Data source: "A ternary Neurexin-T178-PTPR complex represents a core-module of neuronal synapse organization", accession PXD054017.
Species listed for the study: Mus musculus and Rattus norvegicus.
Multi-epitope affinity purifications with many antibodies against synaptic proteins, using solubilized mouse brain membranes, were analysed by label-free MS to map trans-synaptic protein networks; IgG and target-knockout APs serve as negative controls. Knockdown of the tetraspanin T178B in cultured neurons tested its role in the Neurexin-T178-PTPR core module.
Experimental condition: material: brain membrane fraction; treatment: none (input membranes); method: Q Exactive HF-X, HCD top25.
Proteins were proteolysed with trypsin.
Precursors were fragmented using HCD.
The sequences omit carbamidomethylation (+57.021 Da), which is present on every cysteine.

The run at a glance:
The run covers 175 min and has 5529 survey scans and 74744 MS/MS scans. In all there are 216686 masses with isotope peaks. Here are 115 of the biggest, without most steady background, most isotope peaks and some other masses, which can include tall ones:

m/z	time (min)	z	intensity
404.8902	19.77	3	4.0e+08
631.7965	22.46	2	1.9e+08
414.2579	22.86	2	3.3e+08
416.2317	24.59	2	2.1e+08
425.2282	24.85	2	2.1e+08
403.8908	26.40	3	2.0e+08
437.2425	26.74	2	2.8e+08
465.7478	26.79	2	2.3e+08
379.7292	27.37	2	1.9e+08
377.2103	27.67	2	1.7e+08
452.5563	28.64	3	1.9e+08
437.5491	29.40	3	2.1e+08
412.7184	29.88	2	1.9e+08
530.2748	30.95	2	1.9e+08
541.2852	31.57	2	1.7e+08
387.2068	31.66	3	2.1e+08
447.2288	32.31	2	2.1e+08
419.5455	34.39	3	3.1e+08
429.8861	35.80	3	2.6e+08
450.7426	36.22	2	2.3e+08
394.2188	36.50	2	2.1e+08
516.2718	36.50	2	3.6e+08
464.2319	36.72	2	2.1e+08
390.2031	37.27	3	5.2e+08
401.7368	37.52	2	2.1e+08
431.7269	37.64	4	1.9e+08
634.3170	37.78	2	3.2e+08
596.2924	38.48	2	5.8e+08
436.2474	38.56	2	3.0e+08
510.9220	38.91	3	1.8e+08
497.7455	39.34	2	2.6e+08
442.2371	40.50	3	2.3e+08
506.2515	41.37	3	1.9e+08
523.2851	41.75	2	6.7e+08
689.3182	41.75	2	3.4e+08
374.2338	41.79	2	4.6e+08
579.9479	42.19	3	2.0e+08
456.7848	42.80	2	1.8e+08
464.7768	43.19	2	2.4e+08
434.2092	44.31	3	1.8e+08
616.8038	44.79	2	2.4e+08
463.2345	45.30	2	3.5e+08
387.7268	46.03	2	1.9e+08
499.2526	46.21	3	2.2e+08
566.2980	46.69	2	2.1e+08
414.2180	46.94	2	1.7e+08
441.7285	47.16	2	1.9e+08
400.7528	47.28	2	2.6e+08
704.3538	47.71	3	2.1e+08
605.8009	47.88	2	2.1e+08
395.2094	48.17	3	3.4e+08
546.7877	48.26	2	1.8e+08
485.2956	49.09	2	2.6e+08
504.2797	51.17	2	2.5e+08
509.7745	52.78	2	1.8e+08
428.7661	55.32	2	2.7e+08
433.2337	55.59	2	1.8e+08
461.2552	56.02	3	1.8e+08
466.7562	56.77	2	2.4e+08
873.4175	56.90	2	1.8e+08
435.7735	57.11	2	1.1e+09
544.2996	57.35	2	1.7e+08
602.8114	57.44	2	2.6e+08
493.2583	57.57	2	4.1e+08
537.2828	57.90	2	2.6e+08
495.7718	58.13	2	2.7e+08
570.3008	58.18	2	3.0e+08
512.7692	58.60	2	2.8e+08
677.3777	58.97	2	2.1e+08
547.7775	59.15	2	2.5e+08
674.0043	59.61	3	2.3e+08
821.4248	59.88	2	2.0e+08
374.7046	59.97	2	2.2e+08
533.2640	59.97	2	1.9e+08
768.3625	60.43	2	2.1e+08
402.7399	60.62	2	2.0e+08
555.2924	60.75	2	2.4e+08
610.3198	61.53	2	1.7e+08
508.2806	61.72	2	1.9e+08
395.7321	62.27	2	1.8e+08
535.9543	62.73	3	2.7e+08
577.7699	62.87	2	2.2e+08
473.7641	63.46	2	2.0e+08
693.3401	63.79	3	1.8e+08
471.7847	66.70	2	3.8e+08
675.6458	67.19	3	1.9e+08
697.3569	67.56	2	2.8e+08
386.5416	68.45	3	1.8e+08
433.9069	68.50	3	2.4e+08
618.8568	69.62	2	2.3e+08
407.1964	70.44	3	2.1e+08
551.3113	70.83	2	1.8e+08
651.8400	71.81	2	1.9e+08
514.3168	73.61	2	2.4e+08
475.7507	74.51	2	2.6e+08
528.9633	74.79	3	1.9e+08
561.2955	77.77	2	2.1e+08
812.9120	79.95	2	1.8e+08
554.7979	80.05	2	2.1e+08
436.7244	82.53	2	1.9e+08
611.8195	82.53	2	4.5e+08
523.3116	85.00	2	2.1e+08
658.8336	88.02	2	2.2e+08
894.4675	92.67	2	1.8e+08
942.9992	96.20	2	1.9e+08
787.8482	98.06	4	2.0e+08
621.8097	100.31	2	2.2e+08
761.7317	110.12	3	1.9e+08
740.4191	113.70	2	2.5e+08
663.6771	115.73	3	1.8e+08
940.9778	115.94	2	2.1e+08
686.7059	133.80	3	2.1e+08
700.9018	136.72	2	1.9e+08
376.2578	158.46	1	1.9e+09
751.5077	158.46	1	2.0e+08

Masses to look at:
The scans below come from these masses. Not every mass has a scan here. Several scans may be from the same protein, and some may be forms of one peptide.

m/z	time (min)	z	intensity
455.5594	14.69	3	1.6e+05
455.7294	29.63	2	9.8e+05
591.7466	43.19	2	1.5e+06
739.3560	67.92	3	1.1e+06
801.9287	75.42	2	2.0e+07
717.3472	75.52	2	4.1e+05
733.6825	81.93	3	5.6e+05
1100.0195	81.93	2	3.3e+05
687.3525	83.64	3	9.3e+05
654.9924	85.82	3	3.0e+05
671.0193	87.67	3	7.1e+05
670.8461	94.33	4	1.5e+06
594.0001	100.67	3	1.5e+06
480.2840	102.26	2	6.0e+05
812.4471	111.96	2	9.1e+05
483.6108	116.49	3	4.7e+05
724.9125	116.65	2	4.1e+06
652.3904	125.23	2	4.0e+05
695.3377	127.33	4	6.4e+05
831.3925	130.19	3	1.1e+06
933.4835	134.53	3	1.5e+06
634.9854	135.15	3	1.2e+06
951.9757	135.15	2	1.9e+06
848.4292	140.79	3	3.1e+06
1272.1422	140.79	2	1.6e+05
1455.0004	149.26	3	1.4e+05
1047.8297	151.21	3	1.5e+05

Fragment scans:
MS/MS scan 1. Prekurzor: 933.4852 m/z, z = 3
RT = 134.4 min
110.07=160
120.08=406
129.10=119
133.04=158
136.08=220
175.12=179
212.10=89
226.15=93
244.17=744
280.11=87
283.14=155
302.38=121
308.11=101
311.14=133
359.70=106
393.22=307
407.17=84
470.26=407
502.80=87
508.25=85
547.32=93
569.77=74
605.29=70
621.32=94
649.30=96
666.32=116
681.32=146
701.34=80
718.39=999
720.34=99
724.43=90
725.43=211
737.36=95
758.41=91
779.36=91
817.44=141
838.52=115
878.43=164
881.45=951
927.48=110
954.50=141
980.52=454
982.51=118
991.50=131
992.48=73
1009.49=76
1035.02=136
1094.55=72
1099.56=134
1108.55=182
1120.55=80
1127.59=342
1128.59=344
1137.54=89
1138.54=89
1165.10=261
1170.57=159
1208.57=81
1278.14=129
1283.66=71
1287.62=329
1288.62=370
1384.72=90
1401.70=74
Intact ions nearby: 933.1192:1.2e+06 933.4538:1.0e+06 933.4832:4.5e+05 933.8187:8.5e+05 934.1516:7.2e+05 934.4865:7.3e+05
Marked peaks: {"244.17": "y2+", "470.26": "y4+", "817.44": "y7+", "954.50": "y8+", "1170.57": "y10+", "1283.66": "y11+", "725.43": "b7+", "838.52": "b8+", "1384.72": "b14+", "991.50": "b19++", "1035.02": "b20++", "1108.55": "b21++", "1165.10": "b22++", "1278.14": "b24++", "129.10": "y1-H2O+", "226.15": "y2-H2O+", "1120.55": "y21-H2O++", "120.08": "b2-NH3++", "547.32": "b11-H2O++", "982.51": "b19-H2O++", "1099.56": "b21-H2O++", "927.48": "p-H2O+++", "110.07": "immonium H"}
Best match: VRDGIAIITTAASDMLSEHSFIPEPK
Match probability: 90%
Likely interfering peptide: YFAGNLASGGAAGATSLCFVYPLDFAR/3 at m/z 932.79, with y1+ 175.12, b2+ 311.14, y3+ 393.22, y4+ 508.25, b6+ 666.32, y6+ 718.39, b7+ 737.36, y7+ 881.45, y8+ 980.52, y9+ 1127.59, b13+ 1137.54, b14+ 1208.57, y10+ 1287.62

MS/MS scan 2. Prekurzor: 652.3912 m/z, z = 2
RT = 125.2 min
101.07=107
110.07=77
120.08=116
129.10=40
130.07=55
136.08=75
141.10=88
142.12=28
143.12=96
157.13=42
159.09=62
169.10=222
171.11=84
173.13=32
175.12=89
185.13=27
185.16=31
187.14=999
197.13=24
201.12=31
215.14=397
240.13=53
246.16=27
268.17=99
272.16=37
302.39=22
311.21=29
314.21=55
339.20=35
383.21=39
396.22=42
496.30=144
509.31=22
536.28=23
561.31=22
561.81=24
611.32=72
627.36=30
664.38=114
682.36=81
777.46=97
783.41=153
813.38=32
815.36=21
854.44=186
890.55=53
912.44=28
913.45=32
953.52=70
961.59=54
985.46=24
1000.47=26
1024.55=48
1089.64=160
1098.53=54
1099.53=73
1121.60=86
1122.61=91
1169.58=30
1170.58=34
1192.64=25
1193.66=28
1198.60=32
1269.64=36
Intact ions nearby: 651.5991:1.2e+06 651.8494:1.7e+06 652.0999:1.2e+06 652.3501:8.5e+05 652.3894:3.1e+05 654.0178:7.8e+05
Marked peaks: {"175.12": "y1+", "664.38": "y6+", "777.46": "y7+", "890.55": "y8+", "961.59": "y9+", "1089.64": "y11+", "215.14": "b2+", "272.16": "b3+", "197.13": "b2-H2O+", "396.22": "b5-H2O+", "509.31": "b6-H2O+", "187.14": "a2+", "143.12": "internal IG-CO", "157.13": "internal AL-CO", "171.11": "internal IG", "185.13": "internal AL", "136.08": "immonium Y"}
Best match: TIGAALIGYLGVR
Match probability: 99%
Likely interfering peptide: TLVALFTDHQWVAPAVATADLHAR/4 at m/z 651.60, with y2+ 246.16, b3+ 314.21, y3+ 383.21, y4+ 496.30, y5+ 611.32, y6+ 682.36, y7+ 783.41, y8+ 854.44, y9+ 953.52, y10+ 1024.55, y11+ 1121.60, y12+ 1192.64

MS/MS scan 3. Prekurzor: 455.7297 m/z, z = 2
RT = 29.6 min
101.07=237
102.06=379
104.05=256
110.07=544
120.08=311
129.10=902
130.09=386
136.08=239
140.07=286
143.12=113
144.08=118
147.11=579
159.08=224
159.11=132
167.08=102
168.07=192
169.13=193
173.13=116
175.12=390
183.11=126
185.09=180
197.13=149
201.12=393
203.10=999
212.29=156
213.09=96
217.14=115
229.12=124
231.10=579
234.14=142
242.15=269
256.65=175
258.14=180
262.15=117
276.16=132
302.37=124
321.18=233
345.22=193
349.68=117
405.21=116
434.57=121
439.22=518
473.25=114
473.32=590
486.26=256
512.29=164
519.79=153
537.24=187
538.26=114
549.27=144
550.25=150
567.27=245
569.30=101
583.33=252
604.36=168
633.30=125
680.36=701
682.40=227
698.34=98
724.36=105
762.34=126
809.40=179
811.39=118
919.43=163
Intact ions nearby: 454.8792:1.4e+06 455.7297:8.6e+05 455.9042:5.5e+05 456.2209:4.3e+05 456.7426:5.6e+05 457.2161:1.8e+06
Marked peaks: {"147.11": "y1+", "276.16": "y2+", "439.22": "y3+", "567.27": "y4+", "680.36": "y5+", "809.40": "y6+", "231.10": "b2+", "129.10": "y1-H2O+", "130.09": "y1-NH3+", "258.14": "y2-H2O+", "549.27": "y4-H2O+", "550.25": "y4-NH3+", "213.09": "b2-H2O+", "203.10": "a2+", "405.21": "internal IQY", "101.07": "immonium Q", "102.06": "immonium E", "136.08": "immonium Y"}
Best match: TEIQYEK
Match probability: 95%

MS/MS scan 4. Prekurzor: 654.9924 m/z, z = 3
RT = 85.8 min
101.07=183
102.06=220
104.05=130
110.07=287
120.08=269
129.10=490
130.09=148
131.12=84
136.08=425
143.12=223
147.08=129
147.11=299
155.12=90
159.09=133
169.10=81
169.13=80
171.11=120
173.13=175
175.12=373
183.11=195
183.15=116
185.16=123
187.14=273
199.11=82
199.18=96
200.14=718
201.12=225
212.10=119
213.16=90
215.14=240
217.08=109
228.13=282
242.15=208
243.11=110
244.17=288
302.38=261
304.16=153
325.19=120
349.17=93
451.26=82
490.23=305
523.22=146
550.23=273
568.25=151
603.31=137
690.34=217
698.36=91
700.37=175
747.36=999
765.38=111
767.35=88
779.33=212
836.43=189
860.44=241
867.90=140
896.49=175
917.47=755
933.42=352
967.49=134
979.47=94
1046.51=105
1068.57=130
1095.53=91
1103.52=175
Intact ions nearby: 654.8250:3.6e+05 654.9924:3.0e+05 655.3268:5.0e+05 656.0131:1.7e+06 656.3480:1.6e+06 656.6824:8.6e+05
Marked peaks: {"175.12": "y1+", "304.16": "y2+", "490.23": "y4+", "603.31": "y5+", "690.34": "y6+", "747.36": "y7+", "860.44": "y8+", "917.47": "y9+", "698.36": "y15++", "568.25": "b9+", "933.42": "b14+", "1103.52": "b16+", "550.23": "b9-H2O+", "212.10": "internal GGP", "228.13": "internal GLG", "243.11": "internal GGGA", "325.19": "internal GPGL", "102.06": "immonium E"}
Best match: GGGGPGGGAPGGPGLGLGSLGEER
Match probability: 99%

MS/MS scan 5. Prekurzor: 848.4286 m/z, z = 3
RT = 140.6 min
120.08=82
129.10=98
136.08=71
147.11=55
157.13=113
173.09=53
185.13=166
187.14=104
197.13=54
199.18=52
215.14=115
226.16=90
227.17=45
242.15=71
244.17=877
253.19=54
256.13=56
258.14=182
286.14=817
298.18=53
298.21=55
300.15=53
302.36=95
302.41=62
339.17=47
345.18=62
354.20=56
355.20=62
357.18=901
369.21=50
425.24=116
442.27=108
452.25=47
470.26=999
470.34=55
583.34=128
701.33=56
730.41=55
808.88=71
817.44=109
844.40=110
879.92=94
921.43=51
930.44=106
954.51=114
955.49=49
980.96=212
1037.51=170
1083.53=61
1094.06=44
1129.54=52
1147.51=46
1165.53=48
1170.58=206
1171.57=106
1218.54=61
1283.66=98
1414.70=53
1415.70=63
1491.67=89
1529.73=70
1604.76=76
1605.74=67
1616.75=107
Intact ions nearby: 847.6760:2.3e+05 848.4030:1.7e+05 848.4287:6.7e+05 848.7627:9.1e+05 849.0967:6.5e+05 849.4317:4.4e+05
Compared with scan 1, the neutral mass is about 255.17 Da lighter. Shared peaks include scan 1's y2+, y7+, y8+, y10+ and y11+. Moved by the same mass, divided by the ion's charge: that scan's b7+ to 470.26 (b5+ here), b8+ to 583.34 (b6+ here), b21++ to 980.96 (b19++ here), b22++ to 1037.51 (b20++ here).
Marked peaks: {"147.11": "y1+", "244.17": "y2+", "730.41": "y6+", "817.44": "y7+", "954.51": "y8+", "1083.53": "y9+", "1170.58": "y10+", "1283.66": "y11+", "1414.70": "y12+", "1529.73": "y13+", "1616.75": "y14+", "808.88": "y14++", "844.40": "y15++", "879.92": "y16++", "930.44": "y17++", "1094.06": "y20++", "286.14": "b3+", "357.18": "b4+", "470.26": "b5+", "583.34": "b6+", "980.96": "b19++", "1037.51": "b20++", "129.10": "y1-H2O+", "226.16": "y2-H2O+", "355.20": "y3-H2O+", "921.43": "y17-H2O++", "339.17": "b4-H2O+", "452.25": "b5-H2O+", "258.14": "a3+", "442.27": "a5+", "157.13": "internal IA-CO", "173.09": "internal TA", "185.13": "internal IA", "187.14": "internal IT-CO", "197.13": "internal IT-H2O", "199.18": "internal II-CO", "215.14": "internal IT", "227.17": "internal II", "242.15": "internal GIA", "298.21": "internal IAI", "345.18": "internal TTAA", "120.08": "immonium F", "1171.57": "y10+ iso1", "1415.70": "y12+ iso1"}
Best match: DGIAIITTAASDMLSEHSFIPEPK
Match probability: 99%

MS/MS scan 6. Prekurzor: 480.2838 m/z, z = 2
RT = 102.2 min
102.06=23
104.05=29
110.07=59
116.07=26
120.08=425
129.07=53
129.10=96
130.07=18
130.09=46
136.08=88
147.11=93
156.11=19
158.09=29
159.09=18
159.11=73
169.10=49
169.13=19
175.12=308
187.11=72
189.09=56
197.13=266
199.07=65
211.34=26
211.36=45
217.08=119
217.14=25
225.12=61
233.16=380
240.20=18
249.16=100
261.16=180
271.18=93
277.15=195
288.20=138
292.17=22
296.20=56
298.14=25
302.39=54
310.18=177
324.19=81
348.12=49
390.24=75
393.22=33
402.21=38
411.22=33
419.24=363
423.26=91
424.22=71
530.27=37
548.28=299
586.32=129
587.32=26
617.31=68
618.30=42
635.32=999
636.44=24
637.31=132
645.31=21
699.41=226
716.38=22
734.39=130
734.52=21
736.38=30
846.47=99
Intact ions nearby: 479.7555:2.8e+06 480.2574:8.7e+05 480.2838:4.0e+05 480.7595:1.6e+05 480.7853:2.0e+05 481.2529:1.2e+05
Marked peaks: {"147.11": "y1+", "310.18": "y2+", "423.26": "y3+", "586.32": "y4+", "699.41": "y5+", "846.47": "y6+", "261.16": "b2+", "129.10": "y1-H2O+", "130.09": "y1-NH3+", "292.17": "y2-H2O+", "233.16": "a2+", "390.24": "internal IYL", "424.22": "internal FIY", "120.08": "immonium F", "136.08": "immonium Y", "587.32": "y4+ iso1"}
Best match: LFIYLYK
Match probability: 95%

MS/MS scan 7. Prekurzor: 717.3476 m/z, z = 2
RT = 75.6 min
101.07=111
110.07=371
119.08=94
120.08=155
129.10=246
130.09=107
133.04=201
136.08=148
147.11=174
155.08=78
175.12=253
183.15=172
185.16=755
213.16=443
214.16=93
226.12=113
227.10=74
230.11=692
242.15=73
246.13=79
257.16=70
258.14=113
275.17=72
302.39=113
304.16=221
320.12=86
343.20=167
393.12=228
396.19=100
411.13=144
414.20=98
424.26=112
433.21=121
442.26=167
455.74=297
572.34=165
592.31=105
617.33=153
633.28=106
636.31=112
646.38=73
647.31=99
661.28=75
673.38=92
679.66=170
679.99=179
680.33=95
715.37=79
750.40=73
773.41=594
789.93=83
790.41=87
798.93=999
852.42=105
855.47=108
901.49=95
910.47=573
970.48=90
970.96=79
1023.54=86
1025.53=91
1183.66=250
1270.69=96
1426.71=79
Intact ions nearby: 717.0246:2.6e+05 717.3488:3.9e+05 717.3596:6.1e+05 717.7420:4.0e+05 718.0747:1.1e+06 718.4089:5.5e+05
Marked peaks: {"175.12": "y1+", "304.16": "y2+", "433.21": "y3+", "617.33": "y5+", "773.41": "y7+", "910.47": "y8+", "455.74": "y8++", "1023.54": "y9+", "592.31": "y10++", "411.13": "b3+", "661.28": "b5+", "393.12": "b3-H2O+", "633.28": "a5+", "110.07": "immonium H", "133.04": "immonium C(cam)", "136.08": "immonium Y"}
Best match: YSCIHGVAIEER
Match probability: 99%

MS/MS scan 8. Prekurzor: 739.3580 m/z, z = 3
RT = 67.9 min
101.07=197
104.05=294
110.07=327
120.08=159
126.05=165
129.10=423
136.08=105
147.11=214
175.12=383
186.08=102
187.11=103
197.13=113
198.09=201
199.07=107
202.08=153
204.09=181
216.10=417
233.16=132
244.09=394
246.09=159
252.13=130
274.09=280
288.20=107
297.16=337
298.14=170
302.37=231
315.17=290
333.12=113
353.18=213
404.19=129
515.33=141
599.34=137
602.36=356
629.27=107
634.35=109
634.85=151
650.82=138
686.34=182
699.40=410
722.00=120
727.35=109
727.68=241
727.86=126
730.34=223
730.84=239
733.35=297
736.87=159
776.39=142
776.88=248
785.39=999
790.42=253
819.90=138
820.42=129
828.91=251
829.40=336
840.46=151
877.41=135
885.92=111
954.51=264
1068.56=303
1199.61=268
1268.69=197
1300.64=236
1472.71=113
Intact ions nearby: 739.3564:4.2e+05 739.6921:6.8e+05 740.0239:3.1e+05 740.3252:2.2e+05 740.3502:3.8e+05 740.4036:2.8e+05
Marked peaks: {"175.12": "y1+", "288.20": "y2+", "515.33": "y4+", "602.36": "y5+", "840.46": "y7+", "954.51": "y8+", "1068.56": "y9+", "1199.61": "y10+", "1300.64": "y11+", "650.82": "y11++", "686.34": "y12++", "1472.71": "y13+", "736.87": "y13++", "785.39": "y14++", "828.91": "y15++", "885.92": "y16++", "216.10": "b2+", "315.17": "b3+", "727.86": "y13-H2O++", "776.39": "y14-H2O++", "776.88": "y14-NH3++", "819.90": "y15-H2O++", "877.41": "y16-NH3++", "198.09": "b2-H2O+", "199.07": "b2-NH3+", "297.16": "b3-H2O+", "298.14": "b3-NH3+", "629.27": "b6-H2O+", "101.07": "a1+", "733.35": "p-H2O+++", "187.11": "internal SV", "202.08": "internal NS", "246.09": "internal MN", "333.12": "internal MNS", "104.05": "immonium M", "110.07": "immonium H", "829.40": "y15++ iso1"}
Best match: QSVMNSPTATMNNTHSNILR
Match probability: 99%

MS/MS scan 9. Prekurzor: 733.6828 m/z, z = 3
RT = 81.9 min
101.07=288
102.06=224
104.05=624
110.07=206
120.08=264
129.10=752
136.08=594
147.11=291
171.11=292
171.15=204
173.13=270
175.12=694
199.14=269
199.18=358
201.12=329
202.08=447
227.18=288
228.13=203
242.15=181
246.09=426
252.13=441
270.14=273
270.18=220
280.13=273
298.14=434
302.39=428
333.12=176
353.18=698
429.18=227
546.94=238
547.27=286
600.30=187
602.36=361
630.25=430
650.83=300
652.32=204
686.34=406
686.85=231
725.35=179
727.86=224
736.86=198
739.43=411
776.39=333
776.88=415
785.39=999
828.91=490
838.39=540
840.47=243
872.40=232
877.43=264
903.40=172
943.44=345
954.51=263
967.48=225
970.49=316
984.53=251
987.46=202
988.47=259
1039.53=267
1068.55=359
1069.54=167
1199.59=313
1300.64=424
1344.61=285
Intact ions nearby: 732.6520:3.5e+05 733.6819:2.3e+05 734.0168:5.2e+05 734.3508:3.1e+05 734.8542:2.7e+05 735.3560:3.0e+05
Relative to scan 8, this peptide measures about 17.03 Da lighter. The peaks in common include that scan's y9+, y10+, y11+, y11++, y12++, y13++, y14++ and y15++. Moved by the same mass: that scan's b3+ to 298.14.
Marked peaks: {"175.12": "y1+", "602.36": "y5+", "739.43": "y6+", "840.47": "y7+", "954.51": "y8+", "1068.55": "y9+", "1199.59": "y10+", "600.30": "y10++", "1300.64": "y11+", "650.83": "y11++", "686.34": "y12++", "736.86": "y13++", "785.39": "y14++", "828.91": "y15++", "298.14": "b3+", "429.18": "b4+", "630.25": "b6+", "727.86": "y13-H2O++", "776.39": "y14-H2O++", "776.88": "y14-NH3++", "877.43": "y16-NH3++", "280.13": "b3-H2O+", "270.14": "a3+", "199.18": "internal IL-CO", "202.08": "internal NS", "227.18": "internal IL", "228.13": "internal NI", "246.09": "internal MN", "333.12": "internal MNS", "101.07": "immonium Q", "104.05": "immonium M", "110.07": "immonium H", "1069.54": "y9+ iso1"}
Best match: (-17.03)-QSVMNSPTATMNNTHSNILR
Match probability: 99%

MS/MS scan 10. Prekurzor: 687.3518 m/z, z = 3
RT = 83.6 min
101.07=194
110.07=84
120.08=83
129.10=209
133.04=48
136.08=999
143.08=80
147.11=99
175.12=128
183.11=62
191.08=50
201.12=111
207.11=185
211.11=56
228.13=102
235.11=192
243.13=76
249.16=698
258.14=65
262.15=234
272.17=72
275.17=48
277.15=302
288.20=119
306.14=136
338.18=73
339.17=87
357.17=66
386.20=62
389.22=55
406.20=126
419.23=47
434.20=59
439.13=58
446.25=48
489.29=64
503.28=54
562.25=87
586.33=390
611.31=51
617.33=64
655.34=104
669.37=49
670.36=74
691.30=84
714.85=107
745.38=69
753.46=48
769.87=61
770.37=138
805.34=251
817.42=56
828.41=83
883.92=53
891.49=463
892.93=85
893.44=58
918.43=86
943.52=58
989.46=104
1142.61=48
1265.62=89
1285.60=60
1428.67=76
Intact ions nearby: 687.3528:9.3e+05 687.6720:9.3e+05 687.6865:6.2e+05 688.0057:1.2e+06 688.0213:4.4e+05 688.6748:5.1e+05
Marked peaks: {"175.12": "y1+", "262.15": "y2+", "434.20": "y4+", "562.25": "y5+", "691.30": "y6+", "805.34": "y7+", "918.43": "y8+", "989.46": "y9+", "1285.60": "y12+", "235.11": "b2+", "306.14": "b3+", "419.23": "b4+", "943.52": "b9+", "1142.61": "b11+", "207.11": "a2+", "339.17": "internal LNE-H2O", "357.17": "internal LNE", "101.07": "immonium Q", "136.08": "immonium Y"}
Best match: YAALLKDPAQALNEQGDSR
Match probability: 99%
Likely interfering peptide: YLEVQYDCVPYKVEQK/3 at m/z 687.67, with y1+ 147.11, y2+ 275.17, b2+ 277.15, b3+ 406.20, y4+ 503.28, y7+ 891.49, y10+ 1265.62, y11+ 1428.67

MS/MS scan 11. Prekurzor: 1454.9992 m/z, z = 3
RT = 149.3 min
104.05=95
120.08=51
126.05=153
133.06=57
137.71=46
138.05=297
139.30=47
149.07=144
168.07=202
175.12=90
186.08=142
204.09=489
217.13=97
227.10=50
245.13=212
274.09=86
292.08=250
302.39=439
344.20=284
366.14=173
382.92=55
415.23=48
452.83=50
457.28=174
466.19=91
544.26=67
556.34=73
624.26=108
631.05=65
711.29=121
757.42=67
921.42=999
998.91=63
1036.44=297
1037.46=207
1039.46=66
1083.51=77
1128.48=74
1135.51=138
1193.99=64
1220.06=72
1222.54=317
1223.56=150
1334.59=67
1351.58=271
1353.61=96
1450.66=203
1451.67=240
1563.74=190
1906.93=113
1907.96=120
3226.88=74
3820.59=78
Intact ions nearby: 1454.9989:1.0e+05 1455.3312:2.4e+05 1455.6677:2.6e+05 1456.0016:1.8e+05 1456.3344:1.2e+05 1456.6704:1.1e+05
Marked peaks: {"175.12": "y1+", "466.19": "y3+", "624.26": "y5+", "711.29": "y6+", "921.42": "y8+", "1036.44": "y9+", "1135.51": "y10+", "1222.54": "y11+", "1351.58": "y12+", "1450.66": "y13+", "1563.74": "y14+", "1906.93": "y17+", "292.08": "b2+", "1334.59": "y12-NH3+", "998.91": "b17-H2O++", "217.13": "internal PF-CO", "227.10": "internal PE", "245.13": "internal PF", "344.20": "internal PFV", "415.23": "internal APFV", "457.28": "internal PFVI", "556.34": "internal PFVIV", "104.05": "immonium M", "120.08": "immonium F", "1037.46": "y9+ iso1", "1223.56": "y11+ iso1", "1451.67": "y13+ iso1", "1907.96": "y17+ iso1"}
Best match: MCPETEEQEDDHLSIVTLEEAPFVIVESVDPLSGTCMR
Match probability: 90%

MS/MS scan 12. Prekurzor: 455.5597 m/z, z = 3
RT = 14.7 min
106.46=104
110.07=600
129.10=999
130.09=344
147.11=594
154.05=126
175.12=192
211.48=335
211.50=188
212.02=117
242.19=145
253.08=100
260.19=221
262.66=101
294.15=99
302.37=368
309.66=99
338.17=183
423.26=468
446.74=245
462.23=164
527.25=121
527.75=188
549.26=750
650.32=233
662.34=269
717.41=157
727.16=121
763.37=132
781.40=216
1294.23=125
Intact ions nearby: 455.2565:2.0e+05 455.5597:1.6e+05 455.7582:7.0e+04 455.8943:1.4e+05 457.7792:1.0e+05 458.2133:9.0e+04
Marked peaks: nothing assigned
Best match: none found

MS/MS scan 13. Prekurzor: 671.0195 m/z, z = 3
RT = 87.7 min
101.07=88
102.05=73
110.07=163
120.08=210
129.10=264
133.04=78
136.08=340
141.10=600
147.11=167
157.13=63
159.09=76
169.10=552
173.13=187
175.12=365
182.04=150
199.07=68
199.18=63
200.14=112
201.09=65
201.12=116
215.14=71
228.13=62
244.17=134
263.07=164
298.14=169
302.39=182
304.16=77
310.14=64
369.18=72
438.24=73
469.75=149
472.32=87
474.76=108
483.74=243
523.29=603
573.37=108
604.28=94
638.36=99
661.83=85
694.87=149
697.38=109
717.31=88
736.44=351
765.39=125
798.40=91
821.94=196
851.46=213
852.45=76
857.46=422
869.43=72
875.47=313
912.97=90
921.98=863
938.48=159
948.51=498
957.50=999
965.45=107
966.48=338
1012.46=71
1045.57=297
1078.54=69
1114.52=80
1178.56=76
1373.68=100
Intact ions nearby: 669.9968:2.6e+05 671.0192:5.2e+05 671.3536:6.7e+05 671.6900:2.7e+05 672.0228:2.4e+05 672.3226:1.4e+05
Marked peaks: {"175.12": "y1+", "472.32": "y4+", "573.37": "y5+", "736.44": "y6+", "851.46": "y7+", "948.51": "y8+", "474.76": "y8++", "1045.57": "y9+", "523.29": "y9++", "1373.68": "y12+", "765.39": "y13++", "821.94": "y14++", "857.46": "y15++", "921.98": "y16++", "957.50": "y17++", "169.10": "b2+", "298.14": "b3+", "369.18": "b4+", "638.36": "b6+", "966.48": "b9+", "483.74": "b9++", "912.97": "y16-H2O++", "141.10": "a2+", "938.48": "a9+", "201.09": "internal AE", "215.14": "internal TL", "310.14": "internal PPD", "102.05": "immonium E", "133.04": "immonium C(cam)", "136.08": "immonium Y", "852.45": "y7+ iso1"}
Best match: PAEALRPACPPDYTLALR
Match probability: 99%

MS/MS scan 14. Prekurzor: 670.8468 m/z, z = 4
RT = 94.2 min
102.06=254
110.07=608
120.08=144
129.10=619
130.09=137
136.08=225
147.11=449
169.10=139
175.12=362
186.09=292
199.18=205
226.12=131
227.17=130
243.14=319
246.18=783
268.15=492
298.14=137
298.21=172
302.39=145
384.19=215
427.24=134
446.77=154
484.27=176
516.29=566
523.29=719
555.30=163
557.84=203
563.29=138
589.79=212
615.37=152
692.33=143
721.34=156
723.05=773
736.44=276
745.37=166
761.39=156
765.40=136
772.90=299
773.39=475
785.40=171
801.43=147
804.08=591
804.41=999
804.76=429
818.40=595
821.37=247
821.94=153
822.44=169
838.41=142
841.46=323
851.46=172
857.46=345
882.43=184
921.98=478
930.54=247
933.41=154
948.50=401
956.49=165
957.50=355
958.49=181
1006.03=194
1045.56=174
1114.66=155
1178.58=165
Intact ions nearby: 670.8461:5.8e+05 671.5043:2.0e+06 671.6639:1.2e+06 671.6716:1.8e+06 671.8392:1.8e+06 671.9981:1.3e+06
Relative to scan 13, this peptide measures about 669.32 Da heavier. Shared peaks include scan 13's y8+, y9+, y9++, y13++, y14++, y15++, y16++ and y17++. Shifted by that mass, divided by the ion's charge: scan 13's b2+ to 838.41 (b10+ here), b9++ to 818.40 (b17++ here).
Marked peaks: {"175.12": "y1+", "736.44": "y6+", "851.46": "y7+", "948.50": "y8+", "1045.56": "y9+", "523.29": "y9++", "765.40": "y13++", "821.94": "y14++", "857.46": "y15++", "921.98": "y16++", "957.50": "y17++", "1006.03": "y18++", "804.08": "y23+++", "136.08": "b3++", "427.24": "b5+", "484.27": "b6+", "555.30": "b7+", "384.19": "b9++", "838.41": "b10+", "818.40": "b17++", "821.37": "b10-NH3+", "298.14": "internal PAE", "298.21": "internal LAL", "102.06": "immonium E", "804.41": "y23+++ iso1", "804.76": "y23+++ iso2", "822.44": "y14++ iso1"}
Best match: RGGGVGADPAEALRPACPPDYTLALR
Match probability: 99%

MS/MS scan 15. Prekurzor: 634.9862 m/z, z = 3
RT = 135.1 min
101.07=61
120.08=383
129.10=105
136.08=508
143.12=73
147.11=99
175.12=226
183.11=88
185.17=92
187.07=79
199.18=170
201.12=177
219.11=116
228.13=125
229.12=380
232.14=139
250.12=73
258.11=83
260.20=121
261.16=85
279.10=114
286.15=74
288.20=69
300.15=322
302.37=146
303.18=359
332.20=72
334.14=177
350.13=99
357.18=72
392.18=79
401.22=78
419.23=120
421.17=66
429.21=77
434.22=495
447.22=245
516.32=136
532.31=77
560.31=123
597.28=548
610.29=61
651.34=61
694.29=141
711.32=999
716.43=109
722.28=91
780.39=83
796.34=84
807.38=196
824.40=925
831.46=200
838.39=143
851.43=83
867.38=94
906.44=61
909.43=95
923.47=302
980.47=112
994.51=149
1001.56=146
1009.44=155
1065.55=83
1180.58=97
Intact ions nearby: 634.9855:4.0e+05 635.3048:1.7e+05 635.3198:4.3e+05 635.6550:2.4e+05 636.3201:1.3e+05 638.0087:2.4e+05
Marked peaks: {"175.12": "y1+", "232.14": "y2+", "303.18": "y3+", "434.22": "y4+", "597.28": "y5+", "711.32": "y6+", "824.40": "y7+", "923.47": "y8+", "994.51": "y9+", "1065.55": "y10+", "1180.58": "y11+", "229.12": "b2+", "300.15": "b3+", "447.22": "b4+", "560.31": "b5+", "838.39": "b7+", "909.43": "b8+", "980.47": "b9+", "286.15": "y3-NH3+", "694.29": "y6-NH3+", "807.38": "y7-NH3+", "906.44": "y8-NH3+", "429.21": "b4-H2O+", "201.12": "a2+", "419.23": "a4+", "532.31": "a5+", "187.07": "internal DA", "219.11": "internal AF", "228.13": "internal LN", "258.11": "internal DAA", "261.16": "internal FI", "279.10": "internal YD", "332.20": "internal AFI", "334.14": "internal DAF", "350.13": "internal YDA", "357.18": "internal DAAV", "392.18": "internal IYD", "421.17": "internal YDAA", "120.08": "immonium F", "136.08": "immonium Y"}
Best match: LDAFIYDAAVLNYMAGR
Match probability: 99%

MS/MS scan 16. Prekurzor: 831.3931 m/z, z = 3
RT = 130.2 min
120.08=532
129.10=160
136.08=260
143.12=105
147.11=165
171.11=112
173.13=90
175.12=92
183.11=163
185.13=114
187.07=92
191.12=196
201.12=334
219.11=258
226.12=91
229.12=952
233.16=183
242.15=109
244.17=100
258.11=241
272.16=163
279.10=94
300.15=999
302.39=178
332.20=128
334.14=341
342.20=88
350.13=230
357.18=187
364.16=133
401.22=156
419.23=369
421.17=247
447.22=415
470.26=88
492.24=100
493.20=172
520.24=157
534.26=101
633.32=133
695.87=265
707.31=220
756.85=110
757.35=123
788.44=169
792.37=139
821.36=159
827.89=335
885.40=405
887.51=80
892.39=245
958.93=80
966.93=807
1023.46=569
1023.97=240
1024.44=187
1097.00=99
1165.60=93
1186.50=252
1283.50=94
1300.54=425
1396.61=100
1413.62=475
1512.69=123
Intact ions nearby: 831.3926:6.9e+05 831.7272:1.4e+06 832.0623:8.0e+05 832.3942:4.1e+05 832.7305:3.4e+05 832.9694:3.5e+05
Compared with scan 15, the neutral mass is about 589.22 Da heavier. The peaks in common include scan 15's b2+, b3+ and b4+. Moved by the same mass: that scan's y2+ to 821.36 (y7+ here), y3+ to 892.39 (y8+ here), y5+ to 1186.50 (y10+ here), y6+ to 1300.54 (y11+ here), y7+ to 1413.62 (y12+ here).
Marked peaks: {"147.11": "y1+", "364.16": "y3+", "493.20": "y4+", "821.36": "y7+", "892.39": "y8+", "1186.50": "y10+", "1300.54": "y11+", "1413.62": "y12+", "707.31": "y12++", "1512.69": "y13+", "756.85": "y13++", "792.37": "y14++", "827.89": "y15++", "885.40": "y16++", "966.93": "y17++", "1097.00": "y19++", "229.12": "b2+", "300.15": "b3+", "447.22": "b4+", "129.10": "y1-H2O+", "1283.50": "y11-NH3+", "1396.61": "y12-NH3+", "201.12": "a2+", "272.16": "a3+", "419.23": "a4+", "143.12": "internal AV-CO", "171.11": "internal AV", "187.07": "internal DA", "191.12": "internal AF-CO", "219.11": "internal AF", "242.15": "internal AAV", "258.11": "internal DAA", "279.10": "internal YD", "332.20": "internal AFI", "334.14": "internal DAF", "350.13": "internal YDA", "357.18": "internal DAAV", "421.17": "internal YDAA", "120.08": "immonium F", "136.08": "immonium Y", "757.35": "y13++ iso1"}
Best match: LDAFIYDAAVLNYMAGRDEGCK
Match probability: 99%

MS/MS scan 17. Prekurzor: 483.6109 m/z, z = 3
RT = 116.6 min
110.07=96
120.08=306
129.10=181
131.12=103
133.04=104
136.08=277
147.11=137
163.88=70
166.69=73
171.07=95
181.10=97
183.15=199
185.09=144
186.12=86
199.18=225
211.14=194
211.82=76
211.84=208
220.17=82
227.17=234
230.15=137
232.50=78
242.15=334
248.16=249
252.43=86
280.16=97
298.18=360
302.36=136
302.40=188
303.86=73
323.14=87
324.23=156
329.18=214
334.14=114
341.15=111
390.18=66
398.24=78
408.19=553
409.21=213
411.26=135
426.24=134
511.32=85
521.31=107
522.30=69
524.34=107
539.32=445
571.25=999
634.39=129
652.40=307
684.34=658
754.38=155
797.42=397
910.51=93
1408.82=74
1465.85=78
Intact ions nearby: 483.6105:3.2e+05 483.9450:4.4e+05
Marked peaks: {"147.11": "y1+", "248.16": "y2+", "408.19": "y3+", "571.25": "y4+", "684.34": "y5+", "797.42": "y6+", "910.51": "y7+", "242.15": "b2+", "329.18": "b3+", "426.24": "b4+", "539.32": "b5+", "652.40": "b6+", "129.10": "y1-H2O+", "230.15": "y2-H2O+", "390.18": "y3-H2O+", "409.21": "b4-NH3+", "521.31": "b5-H2O+", "522.30": "b5-NH3+", "634.39": "b6-H2O+", "398.24": "a4+", "511.32": "a5+", "183.15": "internal PI-CO", "185.09": "internal SP", "199.18": "internal II-CO", "211.14": "internal PI", "227.17": "internal II", "280.16": "internal SPI-H2O", "298.18": "internal SPI", "324.23": "internal PII", "411.26": "internal SPII", "133.04": "immonium C(cam)", "136.08": "immonium Y"}
Best match: LQSPIILLYCTK
Match probability: 99%

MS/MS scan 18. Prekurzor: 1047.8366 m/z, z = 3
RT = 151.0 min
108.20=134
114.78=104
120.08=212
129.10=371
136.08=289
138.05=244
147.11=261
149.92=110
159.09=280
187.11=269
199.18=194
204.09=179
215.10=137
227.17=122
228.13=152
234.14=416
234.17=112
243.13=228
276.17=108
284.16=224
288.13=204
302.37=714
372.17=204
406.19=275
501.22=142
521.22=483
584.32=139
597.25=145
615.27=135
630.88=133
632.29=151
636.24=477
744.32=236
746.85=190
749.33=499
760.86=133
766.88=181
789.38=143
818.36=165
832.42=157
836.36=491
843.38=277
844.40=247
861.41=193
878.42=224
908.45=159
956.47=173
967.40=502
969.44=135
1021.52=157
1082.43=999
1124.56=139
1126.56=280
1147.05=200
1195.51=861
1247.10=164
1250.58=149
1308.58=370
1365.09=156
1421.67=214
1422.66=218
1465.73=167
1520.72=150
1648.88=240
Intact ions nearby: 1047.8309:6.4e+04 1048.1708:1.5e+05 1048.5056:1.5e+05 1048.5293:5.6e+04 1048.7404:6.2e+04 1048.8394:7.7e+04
Marked peaks: {"147.11": "y1+", "234.14": "y2+", "406.19": "y4+", "521.22": "y5+", "636.24": "y6+", "749.33": "y7+", "836.36": "y8+", "967.40": "y9+", "1082.43": "y10+", "1195.51": "y11+", "1308.58": "y12+", "1421.67": "y13+", "1520.72": "y14+", "760.86": "y14++", "632.29": "b6+", "878.42": "b8+", "1250.58": "b11+", "129.10": "y1-H2O+", "818.36": "y8-H2O+", "1247.10": "y22-NH3++", "284.16": "b3-H2O+", "615.27": "b6-NH3+", "861.41": "b8-NH3+", "199.18": "internal LL-CO", "227.17": "internal LL", "243.13": "internal IE", "372.17": "internal ELE", "501.22": "internal ELEE", "120.08": "immonium F", "159.09": "immonium W", "1422.66": "y13+ iso1"}
Best match: STIENSFVGWELEEVLLLDMSLDDGDSK
Match probability: 99%

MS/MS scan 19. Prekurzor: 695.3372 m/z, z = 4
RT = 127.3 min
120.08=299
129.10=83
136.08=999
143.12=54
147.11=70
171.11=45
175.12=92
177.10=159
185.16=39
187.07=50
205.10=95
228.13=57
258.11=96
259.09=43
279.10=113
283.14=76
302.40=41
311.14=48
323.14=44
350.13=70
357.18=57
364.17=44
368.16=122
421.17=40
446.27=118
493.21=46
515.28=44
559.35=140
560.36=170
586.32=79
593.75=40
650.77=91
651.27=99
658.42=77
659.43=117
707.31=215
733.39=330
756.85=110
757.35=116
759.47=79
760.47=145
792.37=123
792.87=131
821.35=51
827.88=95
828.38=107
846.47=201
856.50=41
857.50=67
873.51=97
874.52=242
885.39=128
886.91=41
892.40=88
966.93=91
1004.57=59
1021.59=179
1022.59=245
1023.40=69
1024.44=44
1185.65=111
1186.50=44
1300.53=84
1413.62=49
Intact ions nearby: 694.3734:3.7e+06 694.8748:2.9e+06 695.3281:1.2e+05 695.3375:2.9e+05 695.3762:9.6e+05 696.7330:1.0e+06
Against scan 16, the neutral mass is about 286.16 Da heavier. Recurring here: scan 16's y11+, y12+, y12++, y13++, y14++, y15++, y16++ and y17++. Shifted by that mass: scan 16's b2+ to 515.28 (b5+ here), b3+ to 586.32 (b6+ here), b4+ to 733.39 (b7+ here).
Marked peaks: {"147.11": "y1+", "364.17": "y3+", "493.21": "y4+", "821.35": "y7+", "892.40": "y8+", "1186.50": "y10+", "593.75": "y10++", "1300.53": "y11+", "650.77": "y11++", "1413.62": "y12+", "707.31": "y12++", "756.85": "y13++", "792.37": "y14++", "827.88": "y15++", "885.39": "y16++", "966.93": "y17++", "515.28": "b5+", "586.32": "b6+", "733.39": "b7+", "846.47": "b8+", "129.10": "y1-H2O+", "143.12": "internal AV-CO", "171.11": "internal AV", "187.07": "internal DA", "228.13": "internal LN", "258.11": "internal DAA", "279.10": "internal YD", "350.13": "internal YDA", "357.18": "internal DAAV", "421.17": "internal YDAA", "120.08": "immonium F", "136.08": "immonium Y", "651.27": "y11++ iso1", "757.35": "y13++ iso1", "792.87": "y14++ iso1", "828.38": "y15++ iso1"}
Best match: TGKLDAFIYDAAVLNYMAGRDEGCK
Match probability: 99%
Likely interfering peptide: GFYFNTVLSLAR/2 at m/z 694.37, with y1+ 175.12, b2+ 205.10, b3+ 368.16, y4+ 446.27, y5+ 559.35, y6+ 658.42, y7+ 759.47, y8+ 873.51

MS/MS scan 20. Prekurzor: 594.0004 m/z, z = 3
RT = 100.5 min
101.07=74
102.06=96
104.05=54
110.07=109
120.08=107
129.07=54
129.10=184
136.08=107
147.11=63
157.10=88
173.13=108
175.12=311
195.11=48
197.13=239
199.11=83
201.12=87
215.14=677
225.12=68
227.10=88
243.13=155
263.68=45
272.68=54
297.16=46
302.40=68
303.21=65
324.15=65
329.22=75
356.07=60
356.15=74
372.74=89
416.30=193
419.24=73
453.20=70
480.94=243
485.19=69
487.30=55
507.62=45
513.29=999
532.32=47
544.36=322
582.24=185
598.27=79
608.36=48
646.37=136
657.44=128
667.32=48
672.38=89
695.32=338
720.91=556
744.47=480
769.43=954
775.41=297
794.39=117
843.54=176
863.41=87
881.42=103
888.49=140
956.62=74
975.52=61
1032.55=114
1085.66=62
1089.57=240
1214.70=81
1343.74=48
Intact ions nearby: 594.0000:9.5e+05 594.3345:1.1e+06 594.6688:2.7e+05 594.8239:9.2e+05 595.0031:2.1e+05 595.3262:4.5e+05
Marked peaks: {"175.12": "y1+", "303.21": "y2+", "416.30": "y3+", "544.36": "y4+", "272.68": "y4++", "657.44": "y5+", "329.22": "y5++", "744.47": "y6+", "372.74": "y6++", "843.54": "y7+", "956.62": "y8+", "1085.66": "y9+", "1214.70": "y10+", "1343.74": "y11+", "672.38": "y11++", "720.91": "y12++", "480.94": "y12+++", "769.43": "y13++", "513.29": "y13+++", "243.13": "b2+", "695.32": "b6+", "225.12": "b2-H2O+", "102.06": "a1+", "215.14": "a2+", "667.32": "a6+", "173.13": "internal SL-CO", "195.11": "internal PP", "199.11": "internal PE-CO", "201.12": "internal SL", "227.10": "internal PE", "324.15": "internal PPE", "356.15": "internal PEE", "453.20": "internal PPEE", "485.19": "internal PEEE", "582.24": "internal PPEEE", "598.27": "internal PEEEL", "101.07": "immonium Q"}
Best match: ELPPEEELVSLQLKR
Match probability: 99%
Likely interfering peptide: VGGSIENLLMR/2 at m/z 594.82, with b2+ 157.10, y3+ 419.24, y4+ 532.32, y5+ 646.37, y6+ 775.41, y7+ 888.49, y8+ 975.52, y9+ 1032.55, y10+ 1089.57

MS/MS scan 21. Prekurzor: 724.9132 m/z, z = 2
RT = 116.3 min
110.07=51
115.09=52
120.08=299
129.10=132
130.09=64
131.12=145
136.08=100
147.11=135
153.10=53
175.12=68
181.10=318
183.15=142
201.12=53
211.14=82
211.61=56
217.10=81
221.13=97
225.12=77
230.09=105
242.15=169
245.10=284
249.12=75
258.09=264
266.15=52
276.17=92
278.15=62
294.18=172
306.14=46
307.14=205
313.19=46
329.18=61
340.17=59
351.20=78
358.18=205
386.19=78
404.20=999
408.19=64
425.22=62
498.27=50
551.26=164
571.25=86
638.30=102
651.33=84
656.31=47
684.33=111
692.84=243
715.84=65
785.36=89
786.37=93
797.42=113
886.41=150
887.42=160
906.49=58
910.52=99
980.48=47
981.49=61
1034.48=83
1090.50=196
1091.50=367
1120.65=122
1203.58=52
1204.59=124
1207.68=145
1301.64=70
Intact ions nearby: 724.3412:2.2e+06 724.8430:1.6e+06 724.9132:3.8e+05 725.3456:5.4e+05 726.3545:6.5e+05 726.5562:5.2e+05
The same neutral mass as scan 17, at another charge and at about the same time. Recurring here: scan 17's b2+, b3+, y1+, y3+, y4+, y5+, y6+ and y7+.
Marked peaks: {"147.11": "y1+", "408.19": "y3+", "571.25": "y4+", "684.33": "y5+", "797.42": "y6+", "910.52": "y7+", "1120.65": "y9+", "1207.68": "y10+", "242.15": "b2+", "329.18": "b3+", "129.10": "y1-H2O+", "130.09": "y1-NH3+", "225.12": "b2-NH3+", "136.08": "immonium Y"}
Best match: LQSPIILLYCTK
Match probability: 99%
Likely interfering peptide: M(+15.99)PLGFTFSFPCK/2 at m/z 724.34, with b2+ 245.10, y2+ 307.14, b3+ 358.18, y3+ 404.20, y4+ 551.26, y5+ 638.30, y6+ 785.36, y7+ 886.41, y9+ 1090.50, y10+ 1203.58

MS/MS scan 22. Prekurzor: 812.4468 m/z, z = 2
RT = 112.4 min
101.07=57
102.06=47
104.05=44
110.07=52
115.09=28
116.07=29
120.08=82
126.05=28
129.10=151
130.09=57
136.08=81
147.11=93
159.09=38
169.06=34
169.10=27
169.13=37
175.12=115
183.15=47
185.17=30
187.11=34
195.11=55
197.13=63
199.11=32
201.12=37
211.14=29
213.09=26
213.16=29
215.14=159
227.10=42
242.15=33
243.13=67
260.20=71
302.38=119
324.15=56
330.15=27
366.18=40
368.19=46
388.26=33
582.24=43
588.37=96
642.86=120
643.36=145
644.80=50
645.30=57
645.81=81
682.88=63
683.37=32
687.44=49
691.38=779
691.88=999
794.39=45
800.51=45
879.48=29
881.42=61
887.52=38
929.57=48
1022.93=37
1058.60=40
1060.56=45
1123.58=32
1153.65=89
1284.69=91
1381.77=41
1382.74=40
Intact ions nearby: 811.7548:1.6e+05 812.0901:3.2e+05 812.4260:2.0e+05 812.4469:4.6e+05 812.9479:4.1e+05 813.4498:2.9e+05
Against scan 20, this peptide measures about 156.10 Da lighter. Recurring here: that scan's b2+. Moved by the same mass: scan 20's y2+ to 147.11 (y1+ here), y3+ to 260.20 (y2+ here), y4+ to 388.26 (y3+ here), y6+ to 588.37 (y5+ here), y7+ to 687.44 (y6+ here).
Marked peaks: {"147.11": "y1+", "260.20": "y2+", "388.26": "y3+", "588.37": "y5+", "687.44": "y6+", "929.57": "y8+", "1058.60": "y9+", "1284.69": "y11+", "642.86": "y11++", "1381.77": "y12+", "691.38": "y12++", "243.13": "b2+", "129.10": "y1-H2O+", "130.09": "y1-NH3+", "682.88": "y12-NH3++", "102.06": "a1+", "215.14": "a2+", "324.15": "internal PPE", "582.24": "internal PPEEE", "101.07": "immonium Q", "643.36": "y11++ iso1", "683.37": "y12-NH3++ iso1", "691.88": "y12++ iso1"}
Best match: ELPPEEELVSLQLK
Match probability: 99%

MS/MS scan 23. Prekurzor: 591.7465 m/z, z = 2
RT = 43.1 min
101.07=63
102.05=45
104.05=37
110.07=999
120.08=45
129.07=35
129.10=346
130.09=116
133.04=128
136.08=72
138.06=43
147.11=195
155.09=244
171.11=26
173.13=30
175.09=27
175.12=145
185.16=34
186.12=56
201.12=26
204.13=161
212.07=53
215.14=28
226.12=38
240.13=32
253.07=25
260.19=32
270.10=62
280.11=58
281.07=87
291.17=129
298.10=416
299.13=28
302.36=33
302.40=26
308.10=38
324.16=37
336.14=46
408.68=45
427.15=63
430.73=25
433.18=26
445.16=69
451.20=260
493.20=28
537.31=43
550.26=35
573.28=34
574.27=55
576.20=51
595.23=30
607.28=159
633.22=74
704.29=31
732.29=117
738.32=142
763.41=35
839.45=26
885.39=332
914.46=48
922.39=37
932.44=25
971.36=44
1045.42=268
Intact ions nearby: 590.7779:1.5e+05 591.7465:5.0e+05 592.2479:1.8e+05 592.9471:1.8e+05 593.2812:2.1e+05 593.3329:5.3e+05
Marked peaks: {"147.11": "y1+", "204.13": "y2+", "291.17": "y3+", "451.20": "y4+", "550.26": "y5+", "607.28": "y6+", "738.32": "y7+", "885.39": "y8+", "1045.42": "y9+", "298.10": "b2+", "445.16": "b3+", "576.20": "b4+", "633.22": "b5+", "732.29": "b6+", "129.10": "y1-H2O+", "130.09": "y1-NH3+", "186.12": "y2-H2O+", "433.18": "y4-H2O+", "427.15": "b3-H2O+", "270.10": "a2+", "704.29": "a6+", "280.11": "internal CF-CO", "308.10": "internal CF", "336.14": "internal FMG", "104.05": "immonium M", "110.07": "immonium H", "120.08": "immonium F", "133.04": "immonium C(cam)"}
Best match: HCFMGVCSGK
Match probability: 99%

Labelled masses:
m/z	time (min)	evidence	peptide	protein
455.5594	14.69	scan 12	unknown	-
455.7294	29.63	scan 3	TEIQYEK	Wdfy3
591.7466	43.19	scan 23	HCFMGVCSGK	Grin2b
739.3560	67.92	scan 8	QSVMNSPTATMNNTHSNILR	Grin2b
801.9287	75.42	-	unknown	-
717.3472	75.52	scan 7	YSCIHGVAIEER	Grin2b
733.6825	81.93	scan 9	(-17.03)-QSVMNSPTATMNNTHSNILR	Grin2b
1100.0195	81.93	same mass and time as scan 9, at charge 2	(-17.03)-QSVMNSPTATMNNTHSNILR	Grin2b
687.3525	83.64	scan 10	YAALLKDPAQALNEQGDSR	Wdfy3
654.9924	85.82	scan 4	GGGGPGGGAPGGPGLGLGSLGEER	Nlgn2
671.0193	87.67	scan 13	PAEALRPACPPDYTLALR	Nlgn2
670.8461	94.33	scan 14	RGGGVGADPAEALRPACPPDYTLALR	Nlgn2
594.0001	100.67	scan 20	ELPPEEELVSLQLKR	Nlgn2
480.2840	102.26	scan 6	LFIYLYK	Wdfy3
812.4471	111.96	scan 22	ELPPEEELVSLQLK	Nlgn2
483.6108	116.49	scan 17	LQSPIILLYCTK	Grin2b
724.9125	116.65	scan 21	LQSPIILLYCTK	Grin2b
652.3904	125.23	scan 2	TIGAALIGYLGVR	Wdfy3
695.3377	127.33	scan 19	TGKLDAFIYDAAVLNYMAGRDEGCK	Grin2b
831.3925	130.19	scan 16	LDAFIYDAAVLNYMAGRDEGCK	Grin2b
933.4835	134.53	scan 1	VRDGIAIITTAASDMLSEHSFIPEPK	Grin2b
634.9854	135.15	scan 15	LDAFIYDAAVLNYMAGR	Grin2b
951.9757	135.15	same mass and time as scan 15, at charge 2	LDAFIYDAAVLNYMAGR	Grin2b
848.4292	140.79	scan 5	DGIAIITTAASDMLSEHSFIPEPK	Grin2b
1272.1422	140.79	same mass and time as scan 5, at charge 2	DGIAIITTAASDMLSEHSFIPEPK	Grin2b
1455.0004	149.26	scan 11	MCPETEEQEDDHLSIVTLEEAPFVIVESVDPLSGTCMR	Grin2b
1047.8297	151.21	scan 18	STIENSFVGWELEEVLLLDMSLDDGDSK	Grin2b

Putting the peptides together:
- Scans 1, 5, 7, 8, 9, 11, 15, 16, 17, 18, 19, 21 and 23: 11 peptides of Glutamate receptor ionotropic, NMDA 2B (Grin2b, Q01097). These scans cover residues 188-215, 223-234, 293-318, 394-431, 723-747, 848-857 and 869-900 of its 1482 residues.
- Scans 2, 3, 6 and 10: 4 peptides of WD repeat and FYVE domain-containing protein 3 (Wdfy3, Q6VNB8). These scans cover residues 516-534, 708-714, 768-774 and 1382-1394 of its 3508 residues.
- Scans 4, 13, 14, 20 and 22: 5 peptides of Neuroligin-2 (Nlgn2, Q69ZK9). These scans cover residues 17-40 and 736-775 of its 836 residues.